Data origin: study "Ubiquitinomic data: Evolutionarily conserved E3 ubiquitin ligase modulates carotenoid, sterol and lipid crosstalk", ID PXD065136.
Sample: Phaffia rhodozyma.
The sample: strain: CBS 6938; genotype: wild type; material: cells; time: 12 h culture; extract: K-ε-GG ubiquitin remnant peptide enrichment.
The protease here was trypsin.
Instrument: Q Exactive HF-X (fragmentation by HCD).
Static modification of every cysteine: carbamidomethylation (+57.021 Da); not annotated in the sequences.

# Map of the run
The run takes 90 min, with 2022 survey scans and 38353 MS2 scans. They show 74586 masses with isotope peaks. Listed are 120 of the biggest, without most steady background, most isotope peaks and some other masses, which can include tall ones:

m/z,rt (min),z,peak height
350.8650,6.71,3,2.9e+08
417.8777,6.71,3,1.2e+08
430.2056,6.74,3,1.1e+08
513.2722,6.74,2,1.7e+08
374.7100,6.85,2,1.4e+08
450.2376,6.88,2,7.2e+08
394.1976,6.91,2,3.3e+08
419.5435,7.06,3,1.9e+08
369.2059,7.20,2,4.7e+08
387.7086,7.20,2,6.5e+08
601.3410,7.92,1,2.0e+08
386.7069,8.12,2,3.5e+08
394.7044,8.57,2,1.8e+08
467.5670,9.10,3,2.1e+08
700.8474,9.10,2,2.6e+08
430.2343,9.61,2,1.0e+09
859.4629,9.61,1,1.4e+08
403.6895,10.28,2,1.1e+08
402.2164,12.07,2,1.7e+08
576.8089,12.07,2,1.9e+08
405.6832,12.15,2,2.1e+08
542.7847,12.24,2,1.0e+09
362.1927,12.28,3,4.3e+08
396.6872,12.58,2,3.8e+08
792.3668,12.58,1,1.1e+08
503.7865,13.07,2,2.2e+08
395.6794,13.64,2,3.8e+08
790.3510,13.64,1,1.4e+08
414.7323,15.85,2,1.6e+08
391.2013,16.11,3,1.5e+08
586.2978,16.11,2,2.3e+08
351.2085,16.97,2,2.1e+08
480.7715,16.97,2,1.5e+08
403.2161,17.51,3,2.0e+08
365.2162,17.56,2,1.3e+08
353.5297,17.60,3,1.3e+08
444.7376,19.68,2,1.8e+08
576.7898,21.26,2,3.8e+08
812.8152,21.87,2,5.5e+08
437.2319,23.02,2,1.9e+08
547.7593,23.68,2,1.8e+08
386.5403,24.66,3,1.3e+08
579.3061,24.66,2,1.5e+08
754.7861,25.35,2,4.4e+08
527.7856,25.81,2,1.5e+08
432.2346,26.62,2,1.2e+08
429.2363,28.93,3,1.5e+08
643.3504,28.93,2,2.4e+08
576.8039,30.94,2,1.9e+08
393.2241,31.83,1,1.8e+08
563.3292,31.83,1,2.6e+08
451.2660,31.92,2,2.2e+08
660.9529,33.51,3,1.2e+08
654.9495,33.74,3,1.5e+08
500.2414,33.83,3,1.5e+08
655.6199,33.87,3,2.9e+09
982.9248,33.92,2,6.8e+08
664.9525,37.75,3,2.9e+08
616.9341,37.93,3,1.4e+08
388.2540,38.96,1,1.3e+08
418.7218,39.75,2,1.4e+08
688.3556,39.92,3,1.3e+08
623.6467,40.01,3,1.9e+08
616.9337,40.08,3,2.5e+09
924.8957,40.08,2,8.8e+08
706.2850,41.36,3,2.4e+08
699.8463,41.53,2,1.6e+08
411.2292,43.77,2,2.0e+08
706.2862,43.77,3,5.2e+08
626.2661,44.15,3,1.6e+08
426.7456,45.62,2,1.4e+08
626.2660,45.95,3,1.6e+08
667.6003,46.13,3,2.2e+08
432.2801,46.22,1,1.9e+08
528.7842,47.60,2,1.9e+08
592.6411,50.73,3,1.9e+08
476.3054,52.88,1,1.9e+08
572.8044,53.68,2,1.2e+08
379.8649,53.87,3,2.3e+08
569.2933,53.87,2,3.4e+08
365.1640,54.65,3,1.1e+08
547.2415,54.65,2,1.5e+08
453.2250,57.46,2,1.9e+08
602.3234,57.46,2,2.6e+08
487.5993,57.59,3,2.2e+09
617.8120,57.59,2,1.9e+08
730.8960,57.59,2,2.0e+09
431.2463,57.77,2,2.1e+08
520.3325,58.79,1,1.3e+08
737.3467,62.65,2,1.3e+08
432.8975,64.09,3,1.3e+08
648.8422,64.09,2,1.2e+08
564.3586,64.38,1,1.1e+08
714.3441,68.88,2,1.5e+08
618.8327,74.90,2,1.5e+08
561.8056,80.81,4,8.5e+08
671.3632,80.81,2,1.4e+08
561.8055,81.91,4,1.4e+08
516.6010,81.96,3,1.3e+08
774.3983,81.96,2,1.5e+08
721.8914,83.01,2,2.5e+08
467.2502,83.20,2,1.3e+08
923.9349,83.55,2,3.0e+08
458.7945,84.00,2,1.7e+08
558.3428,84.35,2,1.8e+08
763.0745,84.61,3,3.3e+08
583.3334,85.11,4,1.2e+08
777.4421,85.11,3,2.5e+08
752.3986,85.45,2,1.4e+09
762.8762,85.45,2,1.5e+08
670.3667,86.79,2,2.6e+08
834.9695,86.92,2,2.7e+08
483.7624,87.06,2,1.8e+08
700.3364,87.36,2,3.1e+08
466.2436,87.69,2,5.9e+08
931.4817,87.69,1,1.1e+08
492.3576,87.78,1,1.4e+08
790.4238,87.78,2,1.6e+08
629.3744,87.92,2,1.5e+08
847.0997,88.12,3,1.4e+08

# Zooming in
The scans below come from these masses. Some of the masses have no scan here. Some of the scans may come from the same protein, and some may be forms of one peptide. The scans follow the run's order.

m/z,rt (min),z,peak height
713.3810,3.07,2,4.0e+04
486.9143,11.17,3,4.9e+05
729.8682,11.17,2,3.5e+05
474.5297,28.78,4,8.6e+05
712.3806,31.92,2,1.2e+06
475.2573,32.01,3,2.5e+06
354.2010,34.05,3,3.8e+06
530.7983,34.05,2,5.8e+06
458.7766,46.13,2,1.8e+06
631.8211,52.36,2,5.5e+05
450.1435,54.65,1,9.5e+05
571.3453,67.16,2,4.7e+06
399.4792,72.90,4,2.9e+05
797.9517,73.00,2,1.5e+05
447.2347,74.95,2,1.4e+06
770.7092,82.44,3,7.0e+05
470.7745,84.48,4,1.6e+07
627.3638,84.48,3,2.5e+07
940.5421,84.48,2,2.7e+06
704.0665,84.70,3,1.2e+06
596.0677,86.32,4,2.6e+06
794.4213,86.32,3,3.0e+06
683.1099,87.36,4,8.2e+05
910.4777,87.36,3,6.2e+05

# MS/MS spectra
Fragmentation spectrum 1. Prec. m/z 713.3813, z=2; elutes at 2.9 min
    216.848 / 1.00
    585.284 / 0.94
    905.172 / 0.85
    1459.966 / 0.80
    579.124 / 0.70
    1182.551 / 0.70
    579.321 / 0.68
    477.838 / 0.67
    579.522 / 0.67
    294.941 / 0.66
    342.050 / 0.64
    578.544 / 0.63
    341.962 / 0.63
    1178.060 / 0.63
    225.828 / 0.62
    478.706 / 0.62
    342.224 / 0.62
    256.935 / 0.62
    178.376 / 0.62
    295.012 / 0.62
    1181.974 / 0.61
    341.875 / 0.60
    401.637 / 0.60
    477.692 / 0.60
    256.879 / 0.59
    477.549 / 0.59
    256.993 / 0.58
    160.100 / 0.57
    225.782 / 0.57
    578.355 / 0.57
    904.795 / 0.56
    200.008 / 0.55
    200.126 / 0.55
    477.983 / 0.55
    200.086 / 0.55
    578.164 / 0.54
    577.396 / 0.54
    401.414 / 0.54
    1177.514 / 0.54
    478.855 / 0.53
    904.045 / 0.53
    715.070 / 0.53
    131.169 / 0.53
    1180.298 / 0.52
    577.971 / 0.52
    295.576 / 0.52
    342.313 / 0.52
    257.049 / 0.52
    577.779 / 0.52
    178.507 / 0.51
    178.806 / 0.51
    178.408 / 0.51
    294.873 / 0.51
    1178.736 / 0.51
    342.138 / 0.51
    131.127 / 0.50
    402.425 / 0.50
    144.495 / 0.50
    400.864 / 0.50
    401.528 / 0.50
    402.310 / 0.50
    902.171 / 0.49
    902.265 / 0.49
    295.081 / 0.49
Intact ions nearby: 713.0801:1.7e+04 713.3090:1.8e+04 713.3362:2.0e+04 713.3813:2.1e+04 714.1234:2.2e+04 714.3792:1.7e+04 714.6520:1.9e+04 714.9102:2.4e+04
Interpreted peaks: no ion series assigned
Interpretation: no peptide assigned

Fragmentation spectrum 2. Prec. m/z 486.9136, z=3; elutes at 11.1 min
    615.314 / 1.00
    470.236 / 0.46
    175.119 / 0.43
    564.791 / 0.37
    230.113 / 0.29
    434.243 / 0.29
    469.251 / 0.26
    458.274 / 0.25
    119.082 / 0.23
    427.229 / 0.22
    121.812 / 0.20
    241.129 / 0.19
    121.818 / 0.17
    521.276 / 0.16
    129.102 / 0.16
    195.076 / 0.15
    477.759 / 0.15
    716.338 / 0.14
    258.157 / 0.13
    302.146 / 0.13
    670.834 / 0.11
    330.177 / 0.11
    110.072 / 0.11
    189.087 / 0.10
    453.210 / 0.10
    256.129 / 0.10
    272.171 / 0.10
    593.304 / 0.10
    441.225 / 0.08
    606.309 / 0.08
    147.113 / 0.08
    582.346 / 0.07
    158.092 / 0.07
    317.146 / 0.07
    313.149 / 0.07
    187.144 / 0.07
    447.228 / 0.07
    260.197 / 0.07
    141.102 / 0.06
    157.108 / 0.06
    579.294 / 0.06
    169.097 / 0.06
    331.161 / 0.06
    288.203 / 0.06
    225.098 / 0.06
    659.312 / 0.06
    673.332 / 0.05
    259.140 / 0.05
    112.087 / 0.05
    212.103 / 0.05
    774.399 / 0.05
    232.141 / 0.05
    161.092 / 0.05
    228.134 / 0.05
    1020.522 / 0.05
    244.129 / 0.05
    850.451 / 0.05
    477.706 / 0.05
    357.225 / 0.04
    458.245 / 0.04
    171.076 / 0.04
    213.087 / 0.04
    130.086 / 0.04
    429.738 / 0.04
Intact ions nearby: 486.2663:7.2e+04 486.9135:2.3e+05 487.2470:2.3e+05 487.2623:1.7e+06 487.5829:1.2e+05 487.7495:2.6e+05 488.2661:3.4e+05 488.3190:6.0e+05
Interpreted peaks:
112.087,R-NH3 immonium
157.108,y1-H2O
158.092,y1-NH3
161.092,internal TS-CO
171.076,internal TS-H2O
175.119,y1
189.087,internal TS
212.103,b2-H2O
213.087,b2-NH3
230.113,b2
256.129,internal TPG
272.171,y2
313.149,b3-H2O
317.146,internal QTS
331.161,b3
434.243,y8^2
477.759,y9^2
521.276,y10^2
564.791,y11^2
582.346,y5
606.309,y12-H2O^2
615.314,y12^2
670.834,y13-NH3^2
850.451,y8-NH3
Interpretation: TQTSSSPSTPGRPR (99%)
Protein: Vacuolar sorting protein VPS45 (A0A0F7SJV5, Phaffia rhodozyma)

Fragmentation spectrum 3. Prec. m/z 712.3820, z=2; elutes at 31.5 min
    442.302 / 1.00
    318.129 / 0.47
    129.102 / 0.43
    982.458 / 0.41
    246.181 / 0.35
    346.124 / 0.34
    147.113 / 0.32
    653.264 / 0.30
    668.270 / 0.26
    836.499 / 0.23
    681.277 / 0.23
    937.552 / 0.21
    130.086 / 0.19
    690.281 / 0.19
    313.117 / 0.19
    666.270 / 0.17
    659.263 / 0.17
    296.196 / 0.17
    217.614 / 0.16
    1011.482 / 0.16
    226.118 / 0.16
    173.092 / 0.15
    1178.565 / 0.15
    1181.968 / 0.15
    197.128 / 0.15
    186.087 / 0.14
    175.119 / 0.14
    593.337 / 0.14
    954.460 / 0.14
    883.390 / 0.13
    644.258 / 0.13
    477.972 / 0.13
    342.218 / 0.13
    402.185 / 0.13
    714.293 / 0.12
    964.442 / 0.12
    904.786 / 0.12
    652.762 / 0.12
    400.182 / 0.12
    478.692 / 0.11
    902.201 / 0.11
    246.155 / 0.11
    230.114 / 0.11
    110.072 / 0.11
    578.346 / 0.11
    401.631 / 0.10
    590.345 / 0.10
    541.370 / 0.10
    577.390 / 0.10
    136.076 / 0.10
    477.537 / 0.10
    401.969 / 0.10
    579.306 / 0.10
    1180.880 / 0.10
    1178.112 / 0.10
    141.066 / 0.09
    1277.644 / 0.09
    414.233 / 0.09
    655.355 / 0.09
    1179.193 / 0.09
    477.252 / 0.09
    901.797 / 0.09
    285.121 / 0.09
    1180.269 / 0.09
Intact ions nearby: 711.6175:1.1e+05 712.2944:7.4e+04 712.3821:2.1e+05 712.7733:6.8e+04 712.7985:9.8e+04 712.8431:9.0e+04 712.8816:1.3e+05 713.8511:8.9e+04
Interpreted peaks:
110.072,H immonium
129.102,y1-H2O
130.086,y1-NH3
147.113,y1
246.181,y2
296.196,internal VPV
442.302,y4
541.370,y5
590.345,y10^2
836.499,y8
883.390,b7
937.552,y9
954.460,a8
964.442,b8-H2O
982.458,b8
1277.644,b11
Interpretation: (ac)-SDK(gg)TSAHVPVVK (99%)
Protein: Aldo/keto reductase family proteins (A0A0F7SX22, Phaffia rhodozyma)

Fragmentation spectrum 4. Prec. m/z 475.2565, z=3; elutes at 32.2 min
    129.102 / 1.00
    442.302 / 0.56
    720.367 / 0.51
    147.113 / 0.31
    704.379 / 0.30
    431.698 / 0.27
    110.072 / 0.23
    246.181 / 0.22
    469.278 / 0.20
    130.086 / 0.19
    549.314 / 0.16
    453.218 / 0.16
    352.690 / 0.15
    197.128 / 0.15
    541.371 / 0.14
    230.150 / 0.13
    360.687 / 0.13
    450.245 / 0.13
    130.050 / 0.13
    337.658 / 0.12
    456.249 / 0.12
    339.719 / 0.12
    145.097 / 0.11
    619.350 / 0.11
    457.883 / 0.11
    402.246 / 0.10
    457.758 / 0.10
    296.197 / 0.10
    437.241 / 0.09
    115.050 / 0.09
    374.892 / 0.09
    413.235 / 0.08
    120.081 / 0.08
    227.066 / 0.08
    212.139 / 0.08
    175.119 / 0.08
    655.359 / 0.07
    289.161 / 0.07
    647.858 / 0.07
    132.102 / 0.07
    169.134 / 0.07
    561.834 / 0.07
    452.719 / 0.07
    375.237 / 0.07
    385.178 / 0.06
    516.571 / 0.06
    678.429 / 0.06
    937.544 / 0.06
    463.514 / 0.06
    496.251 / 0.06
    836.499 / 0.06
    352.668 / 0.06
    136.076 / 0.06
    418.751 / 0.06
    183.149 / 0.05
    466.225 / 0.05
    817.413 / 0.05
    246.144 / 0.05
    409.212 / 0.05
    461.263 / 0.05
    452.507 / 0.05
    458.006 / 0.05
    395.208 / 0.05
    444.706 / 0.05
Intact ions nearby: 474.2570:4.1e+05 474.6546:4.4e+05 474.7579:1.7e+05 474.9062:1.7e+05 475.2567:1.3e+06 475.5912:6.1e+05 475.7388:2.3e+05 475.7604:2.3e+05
Same neutral mass as scan 3, in a different charge state. Recurring here: scan 3's y1, y2, y4, y5, y8 and y9.
Interpreted peaks:
110.072,H immonium
129.102,y1-H2O
130.050,b1
130.086,y1-NH3
147.113,y1
227.066,b2-H2O
246.181,y2
296.197,internal VPV
339.719,y6^2
375.237,y7^2
418.751,y8^2
442.302,y4
469.278,y9^2
541.371,y5
647.858,y11^2
678.429,y6
836.499,y8
937.544,y9
Interpretation: (ac)-SDK(gg)TSAHVPVVK (99%)
Protein: Aldo/keto reductase family proteins (A0A0F7SX22, Phaffia rhodozyma)

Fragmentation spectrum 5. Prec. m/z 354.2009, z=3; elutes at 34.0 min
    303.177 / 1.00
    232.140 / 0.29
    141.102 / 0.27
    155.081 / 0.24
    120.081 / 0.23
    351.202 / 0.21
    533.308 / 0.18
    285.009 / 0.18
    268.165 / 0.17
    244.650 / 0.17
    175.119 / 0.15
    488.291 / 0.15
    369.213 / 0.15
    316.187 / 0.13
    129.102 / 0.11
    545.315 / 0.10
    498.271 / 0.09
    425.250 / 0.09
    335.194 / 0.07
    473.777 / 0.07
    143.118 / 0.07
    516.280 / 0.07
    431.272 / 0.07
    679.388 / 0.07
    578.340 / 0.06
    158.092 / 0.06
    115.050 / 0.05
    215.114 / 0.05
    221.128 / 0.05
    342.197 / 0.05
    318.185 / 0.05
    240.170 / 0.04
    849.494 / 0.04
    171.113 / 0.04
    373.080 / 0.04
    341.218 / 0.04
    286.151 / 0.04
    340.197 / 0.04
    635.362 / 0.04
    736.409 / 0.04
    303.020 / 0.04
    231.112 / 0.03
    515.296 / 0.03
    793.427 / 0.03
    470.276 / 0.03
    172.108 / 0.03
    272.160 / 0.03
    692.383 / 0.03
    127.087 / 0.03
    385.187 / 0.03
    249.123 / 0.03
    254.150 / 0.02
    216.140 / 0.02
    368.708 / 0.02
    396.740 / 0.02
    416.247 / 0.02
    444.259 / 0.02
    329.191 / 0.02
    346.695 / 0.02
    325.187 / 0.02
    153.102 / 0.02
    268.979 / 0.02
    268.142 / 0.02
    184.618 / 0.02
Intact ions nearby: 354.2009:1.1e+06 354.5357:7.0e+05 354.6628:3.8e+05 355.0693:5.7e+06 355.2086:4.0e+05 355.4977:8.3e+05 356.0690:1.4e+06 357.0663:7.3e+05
Interpreted peaks:
120.081,F immonium
127.087,a2
155.081,b2
158.092,y1-NH3
175.119,y1
244.650,y3^2
254.150,b3
268.165,internal PVA
272.160,internal VAT
318.185,y4^2
325.187,b4
335.194,y8^3
368.708,y5^2
369.213,internal PVAT
488.291,y3
516.280,internal PVATF
635.362,y4
736.409,y5
Interpretation: GPVATFAK(gg)R (99%)
Protein: glucan 1,3-beta-glucosidase (A0A0F7SWX9, Phaffia rhodozyma)

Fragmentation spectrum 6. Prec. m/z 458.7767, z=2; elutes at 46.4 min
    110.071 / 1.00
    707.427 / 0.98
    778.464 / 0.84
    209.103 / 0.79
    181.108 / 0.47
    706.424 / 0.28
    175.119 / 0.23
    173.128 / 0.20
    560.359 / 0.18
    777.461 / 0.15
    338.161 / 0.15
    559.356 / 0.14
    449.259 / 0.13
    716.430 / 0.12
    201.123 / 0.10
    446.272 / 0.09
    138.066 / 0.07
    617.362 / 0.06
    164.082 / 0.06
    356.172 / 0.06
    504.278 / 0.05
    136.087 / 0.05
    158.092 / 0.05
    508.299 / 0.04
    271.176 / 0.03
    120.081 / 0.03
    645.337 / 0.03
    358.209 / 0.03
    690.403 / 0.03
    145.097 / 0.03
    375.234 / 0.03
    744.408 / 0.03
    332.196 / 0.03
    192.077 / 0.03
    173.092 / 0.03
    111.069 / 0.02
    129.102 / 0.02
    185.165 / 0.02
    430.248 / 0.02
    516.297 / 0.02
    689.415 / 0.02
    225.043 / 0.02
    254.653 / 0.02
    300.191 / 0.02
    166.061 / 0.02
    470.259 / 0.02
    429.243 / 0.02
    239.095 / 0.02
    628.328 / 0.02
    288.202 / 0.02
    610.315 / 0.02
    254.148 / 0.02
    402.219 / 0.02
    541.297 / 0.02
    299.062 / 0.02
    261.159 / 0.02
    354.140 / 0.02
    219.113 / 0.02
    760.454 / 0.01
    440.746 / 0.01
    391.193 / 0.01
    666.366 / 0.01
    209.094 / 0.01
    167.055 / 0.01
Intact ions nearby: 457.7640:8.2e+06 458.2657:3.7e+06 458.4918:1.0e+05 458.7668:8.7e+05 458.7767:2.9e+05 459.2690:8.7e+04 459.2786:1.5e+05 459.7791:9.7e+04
Interpreted peaks:
158.092,y1-NH3
173.128,a2
175.119,y1
201.123,b2
300.191,b3
391.193,y3
504.278,y4
617.362,y5
716.430,y6
Interpretation: TVVILTDR (90%)
Protein: Mitochondrial import inner membrane translocase subunit TIM50 (A0A0F7SPV7, Phaffia rhodozyma)
Likely co-fragmented peptide: HAFLASLR (2+), giving b2 209.103, y2 288.202, b3 356.172, y3 375.234, y4 446.272, y5 559.356, y6 706.424, y7 777.461

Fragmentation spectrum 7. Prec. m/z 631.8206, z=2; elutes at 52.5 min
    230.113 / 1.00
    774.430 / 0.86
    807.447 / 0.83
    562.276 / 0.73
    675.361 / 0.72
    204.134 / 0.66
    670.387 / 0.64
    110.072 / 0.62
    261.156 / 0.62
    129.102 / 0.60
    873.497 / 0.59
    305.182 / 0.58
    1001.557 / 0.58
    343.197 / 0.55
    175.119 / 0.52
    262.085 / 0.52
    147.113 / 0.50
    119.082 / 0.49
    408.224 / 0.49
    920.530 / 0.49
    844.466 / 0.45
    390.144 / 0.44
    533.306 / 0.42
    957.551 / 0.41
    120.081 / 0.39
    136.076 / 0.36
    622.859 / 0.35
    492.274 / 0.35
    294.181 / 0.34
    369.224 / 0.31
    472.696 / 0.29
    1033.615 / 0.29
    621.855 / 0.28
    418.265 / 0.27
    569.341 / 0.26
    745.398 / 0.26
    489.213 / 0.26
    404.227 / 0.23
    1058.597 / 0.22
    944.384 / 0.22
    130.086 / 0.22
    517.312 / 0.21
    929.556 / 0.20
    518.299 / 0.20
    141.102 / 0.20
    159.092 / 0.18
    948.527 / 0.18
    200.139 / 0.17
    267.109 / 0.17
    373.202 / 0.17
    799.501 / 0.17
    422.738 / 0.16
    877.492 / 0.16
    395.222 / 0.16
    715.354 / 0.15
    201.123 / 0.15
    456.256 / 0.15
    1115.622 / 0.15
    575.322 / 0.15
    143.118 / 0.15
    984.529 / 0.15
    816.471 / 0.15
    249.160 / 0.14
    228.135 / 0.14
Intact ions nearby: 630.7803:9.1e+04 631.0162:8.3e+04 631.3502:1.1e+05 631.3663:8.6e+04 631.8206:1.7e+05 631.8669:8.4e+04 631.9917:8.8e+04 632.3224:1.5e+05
Interpreted peaks:
175.119,y1
262.085,b2
390.144,b3
489.213,b4
562.276,y6
675.361,y7
774.430,y8
873.497,y9
984.529,y10-NH3
1001.557,y10
Interpretation: TCQVVLGAGAMR (99%)
Protein: Vacuolar sorting protein VPS45 (A0A0F7SJV5, Phaffia rhodozyma)

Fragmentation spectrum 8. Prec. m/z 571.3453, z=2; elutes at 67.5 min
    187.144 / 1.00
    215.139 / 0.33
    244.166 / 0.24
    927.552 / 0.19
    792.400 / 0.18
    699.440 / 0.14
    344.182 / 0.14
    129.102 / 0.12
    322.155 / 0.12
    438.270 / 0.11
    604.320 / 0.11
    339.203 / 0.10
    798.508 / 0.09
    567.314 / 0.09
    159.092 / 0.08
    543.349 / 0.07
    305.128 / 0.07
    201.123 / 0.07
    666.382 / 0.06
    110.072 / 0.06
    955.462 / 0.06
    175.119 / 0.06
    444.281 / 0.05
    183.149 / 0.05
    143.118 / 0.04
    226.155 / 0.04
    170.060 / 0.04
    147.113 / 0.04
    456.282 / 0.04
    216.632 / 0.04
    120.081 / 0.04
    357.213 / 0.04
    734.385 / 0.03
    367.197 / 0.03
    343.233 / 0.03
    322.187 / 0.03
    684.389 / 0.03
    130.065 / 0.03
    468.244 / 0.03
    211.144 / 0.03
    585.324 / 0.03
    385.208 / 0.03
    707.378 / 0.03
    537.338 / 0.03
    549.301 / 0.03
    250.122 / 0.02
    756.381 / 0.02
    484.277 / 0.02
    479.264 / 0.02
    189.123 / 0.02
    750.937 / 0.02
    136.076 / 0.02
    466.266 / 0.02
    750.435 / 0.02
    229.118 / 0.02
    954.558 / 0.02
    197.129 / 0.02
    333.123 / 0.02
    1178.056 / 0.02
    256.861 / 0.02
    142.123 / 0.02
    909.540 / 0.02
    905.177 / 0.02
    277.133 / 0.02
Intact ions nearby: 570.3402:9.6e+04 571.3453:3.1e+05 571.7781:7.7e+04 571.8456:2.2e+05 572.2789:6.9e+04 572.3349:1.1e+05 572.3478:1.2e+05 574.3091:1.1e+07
Interpreted peaks:
129.102,y1-H2O
147.113,y1
187.144,a2
197.129,b2-H2O
201.123,internal VT
215.139,b2
226.155,y2-H2O
229.118,internal EV
244.166,y2
343.233,y3
344.182,b3
357.213,internal GVVT
385.208,internal EVGV
444.281,y4
543.349,y5
699.440,y7
798.508,y8
909.540,y9-H2O
927.552,y9
Interpretation: TIEVGVVTVPK (99%)
Protein: 20s proteasome subunit (A0A0F7SJQ3, Phaffia rhodozyma)

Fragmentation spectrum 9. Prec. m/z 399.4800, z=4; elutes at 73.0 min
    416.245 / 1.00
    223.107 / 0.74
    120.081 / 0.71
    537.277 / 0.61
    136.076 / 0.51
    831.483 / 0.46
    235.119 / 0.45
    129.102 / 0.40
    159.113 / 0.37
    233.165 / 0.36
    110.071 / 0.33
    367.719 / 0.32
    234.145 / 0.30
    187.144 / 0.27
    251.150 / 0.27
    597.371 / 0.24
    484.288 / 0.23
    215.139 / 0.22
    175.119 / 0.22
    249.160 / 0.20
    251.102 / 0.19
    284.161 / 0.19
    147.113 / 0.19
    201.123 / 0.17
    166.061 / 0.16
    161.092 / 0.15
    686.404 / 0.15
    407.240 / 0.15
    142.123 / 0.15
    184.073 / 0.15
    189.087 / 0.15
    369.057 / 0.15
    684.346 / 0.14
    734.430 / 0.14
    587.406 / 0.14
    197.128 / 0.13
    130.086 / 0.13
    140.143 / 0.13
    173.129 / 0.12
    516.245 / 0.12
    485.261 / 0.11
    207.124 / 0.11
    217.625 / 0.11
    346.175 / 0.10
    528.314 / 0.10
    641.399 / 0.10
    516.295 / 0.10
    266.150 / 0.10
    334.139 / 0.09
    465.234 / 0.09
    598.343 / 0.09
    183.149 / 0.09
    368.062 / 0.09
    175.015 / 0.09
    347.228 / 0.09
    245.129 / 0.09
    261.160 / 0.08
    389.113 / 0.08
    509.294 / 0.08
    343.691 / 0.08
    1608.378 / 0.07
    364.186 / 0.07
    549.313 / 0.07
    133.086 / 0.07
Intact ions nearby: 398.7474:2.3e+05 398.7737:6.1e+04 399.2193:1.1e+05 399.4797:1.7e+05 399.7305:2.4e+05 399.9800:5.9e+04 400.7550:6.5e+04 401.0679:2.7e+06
Interpreted peaks:
110.071,H immonium
129.102,y1-H2O
130.086,y1-NH3
136.076,Y immonium
147.113,y1
187.144,a2
197.128,b2-H2O
215.139,b2
234.145,y2
284.161,b3-H2O
346.175,internal SYL-H2O
347.228,y3
364.186,internal SYL
367.719,y6^2
407.240,y7-H2O^2
416.245,y7^2
465.234,b4
484.288,y4
485.261,internal PHIH
509.294,y9^2
597.371,y5
598.343,internal PHIHL
734.430,y6
831.483,y7
Interpretation: ITSYLSVPHIHLSK (99%)
Protein: Aldo/keto reductase family proteins (A0A0F7SX22, Phaffia rhodozyma)

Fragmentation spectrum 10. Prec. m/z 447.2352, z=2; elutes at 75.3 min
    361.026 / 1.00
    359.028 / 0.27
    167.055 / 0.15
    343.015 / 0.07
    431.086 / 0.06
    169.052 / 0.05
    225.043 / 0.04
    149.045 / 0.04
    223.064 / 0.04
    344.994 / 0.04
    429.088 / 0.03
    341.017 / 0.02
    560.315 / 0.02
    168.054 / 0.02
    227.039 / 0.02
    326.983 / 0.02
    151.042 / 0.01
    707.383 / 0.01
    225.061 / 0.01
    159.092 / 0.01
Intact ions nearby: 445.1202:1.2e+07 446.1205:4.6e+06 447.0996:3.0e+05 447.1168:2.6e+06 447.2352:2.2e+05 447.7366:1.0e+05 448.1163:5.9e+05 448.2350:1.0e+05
Interpreted peaks:
159.092,W immonium
560.315,y6
707.383,y7
Interpretation: WFGLGASR (90%)
Protein: Mitochondrial import inner membrane translocase subunit TIM50 (A0A0F7SPV7, Phaffia rhodozyma)

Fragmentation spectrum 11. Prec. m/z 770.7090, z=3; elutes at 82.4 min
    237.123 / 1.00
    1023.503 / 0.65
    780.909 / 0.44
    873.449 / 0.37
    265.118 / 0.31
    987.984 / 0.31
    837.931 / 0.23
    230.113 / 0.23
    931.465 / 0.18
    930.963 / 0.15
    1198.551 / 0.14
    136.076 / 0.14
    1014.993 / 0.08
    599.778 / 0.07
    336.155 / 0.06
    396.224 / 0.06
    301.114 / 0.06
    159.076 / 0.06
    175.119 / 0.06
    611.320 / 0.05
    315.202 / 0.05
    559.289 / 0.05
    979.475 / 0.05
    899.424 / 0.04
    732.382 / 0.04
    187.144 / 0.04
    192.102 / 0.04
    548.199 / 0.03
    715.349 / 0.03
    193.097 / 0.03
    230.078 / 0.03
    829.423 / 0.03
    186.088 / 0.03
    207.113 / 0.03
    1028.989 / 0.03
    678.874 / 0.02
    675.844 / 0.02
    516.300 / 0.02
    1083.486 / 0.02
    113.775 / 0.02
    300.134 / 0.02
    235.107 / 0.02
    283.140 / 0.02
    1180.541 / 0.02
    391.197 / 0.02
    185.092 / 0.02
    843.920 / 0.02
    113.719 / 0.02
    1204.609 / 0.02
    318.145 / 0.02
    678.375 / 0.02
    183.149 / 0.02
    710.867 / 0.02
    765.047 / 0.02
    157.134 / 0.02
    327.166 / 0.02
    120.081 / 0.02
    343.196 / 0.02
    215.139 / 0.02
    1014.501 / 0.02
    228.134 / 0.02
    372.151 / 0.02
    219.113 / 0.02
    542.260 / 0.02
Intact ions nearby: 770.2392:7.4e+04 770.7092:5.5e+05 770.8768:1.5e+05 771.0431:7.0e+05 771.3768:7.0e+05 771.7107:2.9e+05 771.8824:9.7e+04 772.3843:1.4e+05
Interpreted peaks:
120.081,F immonium
136.076,Y immonium
175.119,y1
186.088,internal AN
207.113,internal YA-CO
230.078,internal ND
235.107,internal YA
237.123,a2
265.118,b2
283.140,internal ANP
301.114,internal AND
318.145,b3-H2O
336.155,b3
372.151,internal ANDA
396.224,internal ANPL
516.300,y4
548.199,b5-NH3
611.320,y10^2
675.844,y11^2
715.349,y6-NH3
780.909,y13^2
829.423,y14-NH3^2
837.931,y14^2
873.449,y15^2
930.963,y16^2
931.465,y16^2 iso1
979.475,y17-NH3^2
987.984,y17^2
1014.501,y18-H2O^2
1014.993,y18-NH3^2
1023.503,y18^2
1204.609,y10-NH3
Interpretation: TYANDANPLETFQLSEANRR (99%)
Protein: Mitochondrial import inner membrane translocase subunit TIM50 (A0A0F7SPV7, Phaffia rhodozyma)

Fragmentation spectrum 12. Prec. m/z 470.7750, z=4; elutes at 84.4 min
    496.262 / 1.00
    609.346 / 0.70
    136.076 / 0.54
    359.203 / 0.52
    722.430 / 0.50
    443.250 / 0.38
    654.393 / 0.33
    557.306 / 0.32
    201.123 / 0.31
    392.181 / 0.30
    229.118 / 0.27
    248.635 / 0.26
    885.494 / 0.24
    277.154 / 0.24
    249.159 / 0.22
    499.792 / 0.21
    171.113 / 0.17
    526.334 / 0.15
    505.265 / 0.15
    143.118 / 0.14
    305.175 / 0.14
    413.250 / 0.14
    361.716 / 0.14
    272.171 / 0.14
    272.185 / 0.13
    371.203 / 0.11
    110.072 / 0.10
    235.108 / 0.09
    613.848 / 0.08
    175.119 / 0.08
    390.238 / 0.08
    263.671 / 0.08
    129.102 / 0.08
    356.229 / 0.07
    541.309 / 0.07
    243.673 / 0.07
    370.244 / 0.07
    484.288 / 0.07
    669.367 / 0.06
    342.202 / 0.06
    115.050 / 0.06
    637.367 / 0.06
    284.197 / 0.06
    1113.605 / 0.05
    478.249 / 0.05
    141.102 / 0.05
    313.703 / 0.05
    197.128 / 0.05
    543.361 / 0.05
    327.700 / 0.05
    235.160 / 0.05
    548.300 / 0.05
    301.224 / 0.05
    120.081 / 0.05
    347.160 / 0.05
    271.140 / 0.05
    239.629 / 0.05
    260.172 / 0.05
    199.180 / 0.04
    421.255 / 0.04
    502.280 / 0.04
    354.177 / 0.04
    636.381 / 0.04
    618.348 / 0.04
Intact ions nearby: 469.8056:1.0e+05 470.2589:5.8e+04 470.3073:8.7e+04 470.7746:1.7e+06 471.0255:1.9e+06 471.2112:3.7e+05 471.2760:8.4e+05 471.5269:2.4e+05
Interpreted peaks:
110.072,H immonium
136.076,Y immonium
143.118,a2
171.113,b2
175.119,y1
201.123,internal ID-CO
229.118,internal ID
239.629,y4-H2O^2
248.635,y4^2
249.159,internal LY-CO
263.671,b4^2
272.171,y2
277.154,internal LY
284.197,b3
305.175,y5^2
327.700,b5^2
342.202,internal IDL
356.229,internal LK(gg)
359.203,y3
361.716,y6^2
371.203,internal K(gg)Q
390.238,internal LYL
392.181,internal DLY
413.250,internal GLK(gg)
443.250,y7^2
478.249,y4-H2O
484.288,internal LK(gg)Q
496.262,y4
499.792,y8^2
505.265,internal IDLY
526.334,b4
541.309,internal GLK(gg)Q
548.300,y9-H2O^2
557.306,y9^2
609.346,y5
613.848,y10^2
637.367,b5-NH3
654.393,b5
669.367,y11-NH3^2
722.430,y6
885.494,y7
1113.605,y9
Interpretation: LGLK(gg)QIDLYLIHSPR (99%)
Protein: Aldo/keto reductase family proteins (A0A0F7SX22, Phaffia rhodozyma)

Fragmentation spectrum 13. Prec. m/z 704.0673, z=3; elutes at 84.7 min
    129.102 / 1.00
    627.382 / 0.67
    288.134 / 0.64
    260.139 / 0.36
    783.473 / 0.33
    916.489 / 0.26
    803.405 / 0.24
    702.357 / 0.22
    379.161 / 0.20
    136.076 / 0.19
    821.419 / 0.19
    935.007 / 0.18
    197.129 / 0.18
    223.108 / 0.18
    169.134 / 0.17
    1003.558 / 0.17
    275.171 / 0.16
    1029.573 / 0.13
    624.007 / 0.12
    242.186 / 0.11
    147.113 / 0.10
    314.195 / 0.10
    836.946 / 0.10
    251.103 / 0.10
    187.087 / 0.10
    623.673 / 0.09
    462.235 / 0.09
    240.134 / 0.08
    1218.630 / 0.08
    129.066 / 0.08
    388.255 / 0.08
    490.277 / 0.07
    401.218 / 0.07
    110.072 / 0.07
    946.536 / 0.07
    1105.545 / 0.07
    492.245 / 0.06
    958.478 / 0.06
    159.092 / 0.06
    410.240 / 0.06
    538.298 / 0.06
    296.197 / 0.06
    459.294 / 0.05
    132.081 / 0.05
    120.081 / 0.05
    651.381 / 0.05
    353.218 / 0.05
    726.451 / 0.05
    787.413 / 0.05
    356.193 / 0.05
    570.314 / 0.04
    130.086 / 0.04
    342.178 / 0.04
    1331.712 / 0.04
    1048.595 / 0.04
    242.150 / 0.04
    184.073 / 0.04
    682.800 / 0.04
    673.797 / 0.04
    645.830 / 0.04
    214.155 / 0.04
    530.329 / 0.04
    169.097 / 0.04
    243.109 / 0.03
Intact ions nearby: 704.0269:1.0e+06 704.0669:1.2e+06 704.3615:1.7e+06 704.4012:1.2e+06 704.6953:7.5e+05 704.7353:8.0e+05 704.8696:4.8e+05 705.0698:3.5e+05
Interpreted peaks:
110.072,H immonium
120.081,F immonium
129.102,y1-H2O
130.086,y1-NH3
136.076,Y immonium
147.113,y1
159.092,W immonium
223.108,y3-NH3^2
242.186,b2
296.197,internal PVV
342.178,internal VNQ
356.193,internal NQI
410.240,internal PVVN
462.235,y3
538.298,internal PVVNQ
623.673,y15^3
624.007,y15^3 iso1
651.381,internal PVVNQI
787.413,y12^2
803.405,y6-H2O
821.419,y6
836.946,y13^2
935.007,y15^2
958.478,y7
1105.545,y8
1218.630,y9
1331.712,y10
Interpretation: IKPVVNQILFHPYVWEK (99%)
Protein: Aldo/keto reductase family proteins (A0A0F7SX22, Phaffia rhodozyma)

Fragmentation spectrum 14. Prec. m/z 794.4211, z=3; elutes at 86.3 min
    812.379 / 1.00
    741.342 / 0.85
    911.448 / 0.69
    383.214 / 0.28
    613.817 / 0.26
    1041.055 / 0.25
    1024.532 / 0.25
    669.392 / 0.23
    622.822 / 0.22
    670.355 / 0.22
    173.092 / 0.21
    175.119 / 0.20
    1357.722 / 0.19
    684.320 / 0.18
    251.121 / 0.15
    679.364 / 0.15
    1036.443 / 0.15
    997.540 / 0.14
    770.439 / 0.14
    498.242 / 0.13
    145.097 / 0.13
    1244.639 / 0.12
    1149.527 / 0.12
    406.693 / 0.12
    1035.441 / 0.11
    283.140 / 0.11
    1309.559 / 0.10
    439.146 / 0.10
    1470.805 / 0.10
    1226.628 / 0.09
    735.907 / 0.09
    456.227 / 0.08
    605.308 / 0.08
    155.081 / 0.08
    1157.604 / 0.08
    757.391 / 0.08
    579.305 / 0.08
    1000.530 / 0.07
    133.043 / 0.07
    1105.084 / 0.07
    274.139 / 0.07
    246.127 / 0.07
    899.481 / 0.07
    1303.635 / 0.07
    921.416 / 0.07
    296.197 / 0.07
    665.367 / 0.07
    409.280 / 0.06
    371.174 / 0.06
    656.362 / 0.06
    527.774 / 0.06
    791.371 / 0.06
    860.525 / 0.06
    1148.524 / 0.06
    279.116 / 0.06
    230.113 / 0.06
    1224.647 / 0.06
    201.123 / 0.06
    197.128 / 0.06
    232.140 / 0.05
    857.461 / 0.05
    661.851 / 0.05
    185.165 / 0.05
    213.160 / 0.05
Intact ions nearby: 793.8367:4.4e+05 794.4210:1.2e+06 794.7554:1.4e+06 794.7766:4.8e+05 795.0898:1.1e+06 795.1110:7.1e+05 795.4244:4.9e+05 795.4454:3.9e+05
Interpreted peaks:
145.097,a2
155.081,b2-H2O
173.092,b2
175.119,y1
185.165,internal LV-CO
201.123,internal SL
213.160,internal LV
230.113,internal TQ
283.140,b3-H2O
371.174,y6^2
383.214,y3
406.693,y7^2
456.227,y8^2
498.242,y4
579.305,b12^2
613.817,b13-H2O^2
622.822,b13^2
670.355,b14-H2O^2
679.364,b14^2
684.320,y5
735.907,b15^2
741.342,y6
757.391,b8
812.379,y7
911.448,y8
997.540,y19^2
1024.532,y9
1041.055,y20^2
1105.084,y21^2
1157.604,b12
1224.647,y11
1226.628,b13-H2O
1244.639,b13
1357.722,b14
1470.805,b15
Interpretation: ATQSGGVRPFGVSLLVAGWDAHR (99%)
Protein: 20s proteasome subunit (A0A0F7SJQ3, Phaffia rhodozyma)

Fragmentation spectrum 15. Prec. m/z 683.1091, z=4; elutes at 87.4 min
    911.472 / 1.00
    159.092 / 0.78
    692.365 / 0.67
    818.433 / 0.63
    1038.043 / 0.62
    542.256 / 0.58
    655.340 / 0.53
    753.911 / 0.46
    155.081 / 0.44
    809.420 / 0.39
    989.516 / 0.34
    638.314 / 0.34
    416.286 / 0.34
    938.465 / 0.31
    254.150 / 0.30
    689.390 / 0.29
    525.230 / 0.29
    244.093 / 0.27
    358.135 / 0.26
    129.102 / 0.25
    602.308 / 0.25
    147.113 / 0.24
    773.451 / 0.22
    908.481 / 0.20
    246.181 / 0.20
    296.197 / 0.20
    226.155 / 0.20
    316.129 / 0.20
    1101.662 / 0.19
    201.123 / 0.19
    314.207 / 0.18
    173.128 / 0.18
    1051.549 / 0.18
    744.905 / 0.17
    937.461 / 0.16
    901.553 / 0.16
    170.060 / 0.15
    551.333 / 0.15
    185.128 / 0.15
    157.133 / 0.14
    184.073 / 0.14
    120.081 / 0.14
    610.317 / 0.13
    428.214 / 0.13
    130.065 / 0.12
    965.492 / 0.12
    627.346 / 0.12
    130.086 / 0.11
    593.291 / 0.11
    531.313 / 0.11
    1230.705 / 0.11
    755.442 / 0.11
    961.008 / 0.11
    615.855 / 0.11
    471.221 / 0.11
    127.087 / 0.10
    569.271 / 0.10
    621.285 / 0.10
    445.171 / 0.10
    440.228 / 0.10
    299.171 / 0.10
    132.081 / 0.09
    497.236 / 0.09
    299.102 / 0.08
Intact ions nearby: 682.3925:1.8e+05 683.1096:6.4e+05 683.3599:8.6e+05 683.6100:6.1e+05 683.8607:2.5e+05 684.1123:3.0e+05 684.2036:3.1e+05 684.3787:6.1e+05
Interpreted peaks:
120.081,F immonium
127.087,internal PG-CO
129.102,y1-H2O
130.086,y1-NH3
147.113,y1
155.081,internal PG
157.133,a2
159.092,W immonium
173.128,internal SL-CO
185.128,b2
201.123,internal SL
244.093,internal NE
246.181,y2
254.150,internal PGV
299.171,b3
316.129,internal WE
358.135,internal NEN
416.286,y4
428.214,b4
440.228,internal PGVW
445.171,internal WEE
471.221,internal NENI
525.230,b5-NH3
531.313,y5
542.256,b5
551.333,y9^2
569.271,internal PGVWE
615.855,y10^2
627.346,a6
638.314,b6-NH3
655.340,b6
689.390,y11^2
692.365,y17^3
744.905,y12-H2O^2
753.911,y12^2
755.442,y6-H2O
773.451,y6
809.420,b8
818.433,y13^2
901.553,y7
908.481,b9
911.472,y14^2
961.008,y15^2
989.516,y16^2
1038.043,y17^2
1101.662,y9
1230.705,y10
Interpretation: LANENIPGVWEEFESLKK(gg)DGLVK (98%)
Protein: Aldo/keto reductase family proteins (A0A0F7SX22, Phaffia rhodozyma)

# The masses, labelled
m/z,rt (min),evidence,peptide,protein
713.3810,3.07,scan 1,unknown,-
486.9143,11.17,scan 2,TQTSSSPSTPGRPR,Vacuolar sorting protein VPS45 (A0A0F7SJV5)
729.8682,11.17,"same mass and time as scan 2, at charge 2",TQTSSSPSTPGRPR,Vacuolar sorting protein VPS45 (A0A0F7SJV5)
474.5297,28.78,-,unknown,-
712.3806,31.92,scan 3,(ac)-SDK(gg)TSAHVPVVK,Aldo/keto reductase family proteins (A0A0F7SX22)
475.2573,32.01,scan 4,(ac)-SDK(gg)TSAHVPVVK,Aldo/keto reductase family proteins (A0A0F7SX22)
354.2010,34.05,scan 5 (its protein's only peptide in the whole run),GPVATFAK(gg)R,"glucan 1,3-beta-glucosidase (A0A0F7SWX9) (rests on one peptide)"
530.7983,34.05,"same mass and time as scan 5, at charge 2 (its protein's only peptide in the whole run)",GPVATFAK(gg)R,"glucan 1,3-beta-glucosidase (A0A0F7SWX9) (rests on one peptide)"
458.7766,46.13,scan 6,TVVILTDR,Mitochondrial import inner membrane translocase subunit TIM50 (A0A0F7SPV7)
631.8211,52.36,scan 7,TCQVVLGAGAMR,Vacuolar sorting protein VPS45 (A0A0F7SJV5)
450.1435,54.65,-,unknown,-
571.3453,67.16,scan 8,TIEVGVVTVPK,20s proteasome subunit (A0A0F7SJQ3)
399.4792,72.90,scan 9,ITSYLSVPHIHLSK,Aldo/keto reductase family proteins (A0A0F7SX22)
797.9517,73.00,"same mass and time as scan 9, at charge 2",ITSYLSVPHIHLSK,Aldo/keto reductase family proteins (A0A0F7SX22)
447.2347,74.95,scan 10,WFGLGASR,Mitochondrial import inner membrane translocase subunit TIM50 (A0A0F7SPV7)
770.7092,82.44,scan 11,TYANDANPLETFQLSEANRR,Mitochondrial import inner membrane translocase subunit TIM50 (A0A0F7SPV7)
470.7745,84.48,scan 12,LGLK(gg)QIDLYLIHSPR,Aldo/keto reductase family proteins (A0A0F7SX22)
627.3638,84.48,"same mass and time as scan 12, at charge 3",LGLK(gg)QIDLYLIHSPR,Aldo/keto reductase family proteins (A0A0F7SX22)
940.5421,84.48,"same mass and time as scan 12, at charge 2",LGLK(gg)QIDLYLIHSPR,Aldo/keto reductase family proteins (A0A0F7SX22)
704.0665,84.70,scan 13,IKPVVNQILFHPYVWEK,Aldo/keto reductase family proteins (A0A0F7SX22)
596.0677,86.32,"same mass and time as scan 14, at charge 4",ATQSGGVRPFGVSLLVAGWDAHR,20s proteasome subunit (A0A0F7SJQ3)
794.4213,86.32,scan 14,ATQSGGVRPFGVSLLVAGWDAHR,20s proteasome subunit (A0A0F7SJQ3)
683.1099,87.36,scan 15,LANENIPGVWEEFESLKK(gg)DGLVK,Aldo/keto reductase family proteins (A0A0F7SX22)
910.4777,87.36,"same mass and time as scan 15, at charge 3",LANENIPGVWEEFESLKK(gg)DGLVK,Aldo/keto reductase family proteins (A0A0F7SX22)

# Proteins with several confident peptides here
- Scans 2 and 7: 2 peptides of Vacuolar sorting protein VPS45 (A0A0F7SJV5, Phaffia rhodozyma). These scans cover residues 399-412 and 865-876 of its 1318 residues.
- Scans 3, 4, 9, 12, 13 and 15: 5 peptides of Aldo/keto reductase family proteins (A0A0F7SX22, Phaffia rhodozyma). These scans cover residues 2-13, 101-138, 159-175 and 247-260 of its 309 residues.
- Scans 6, 10 and 11: 3 peptides of Mitochondrial import inner membrane translocase subunit TIM50 (A0A0F7SPV7, Phaffia rhodozyma). These scans cover residues 321-328, 377-396 and 433-440 of its 506 residues.
- Scans 8 and 14: 2 peptides of 20s proteasome subunit (A0A0F7SJQ3, Phaffia rhodozyma). These scans cover residues 125-147 and 212-222 of its 252 residues.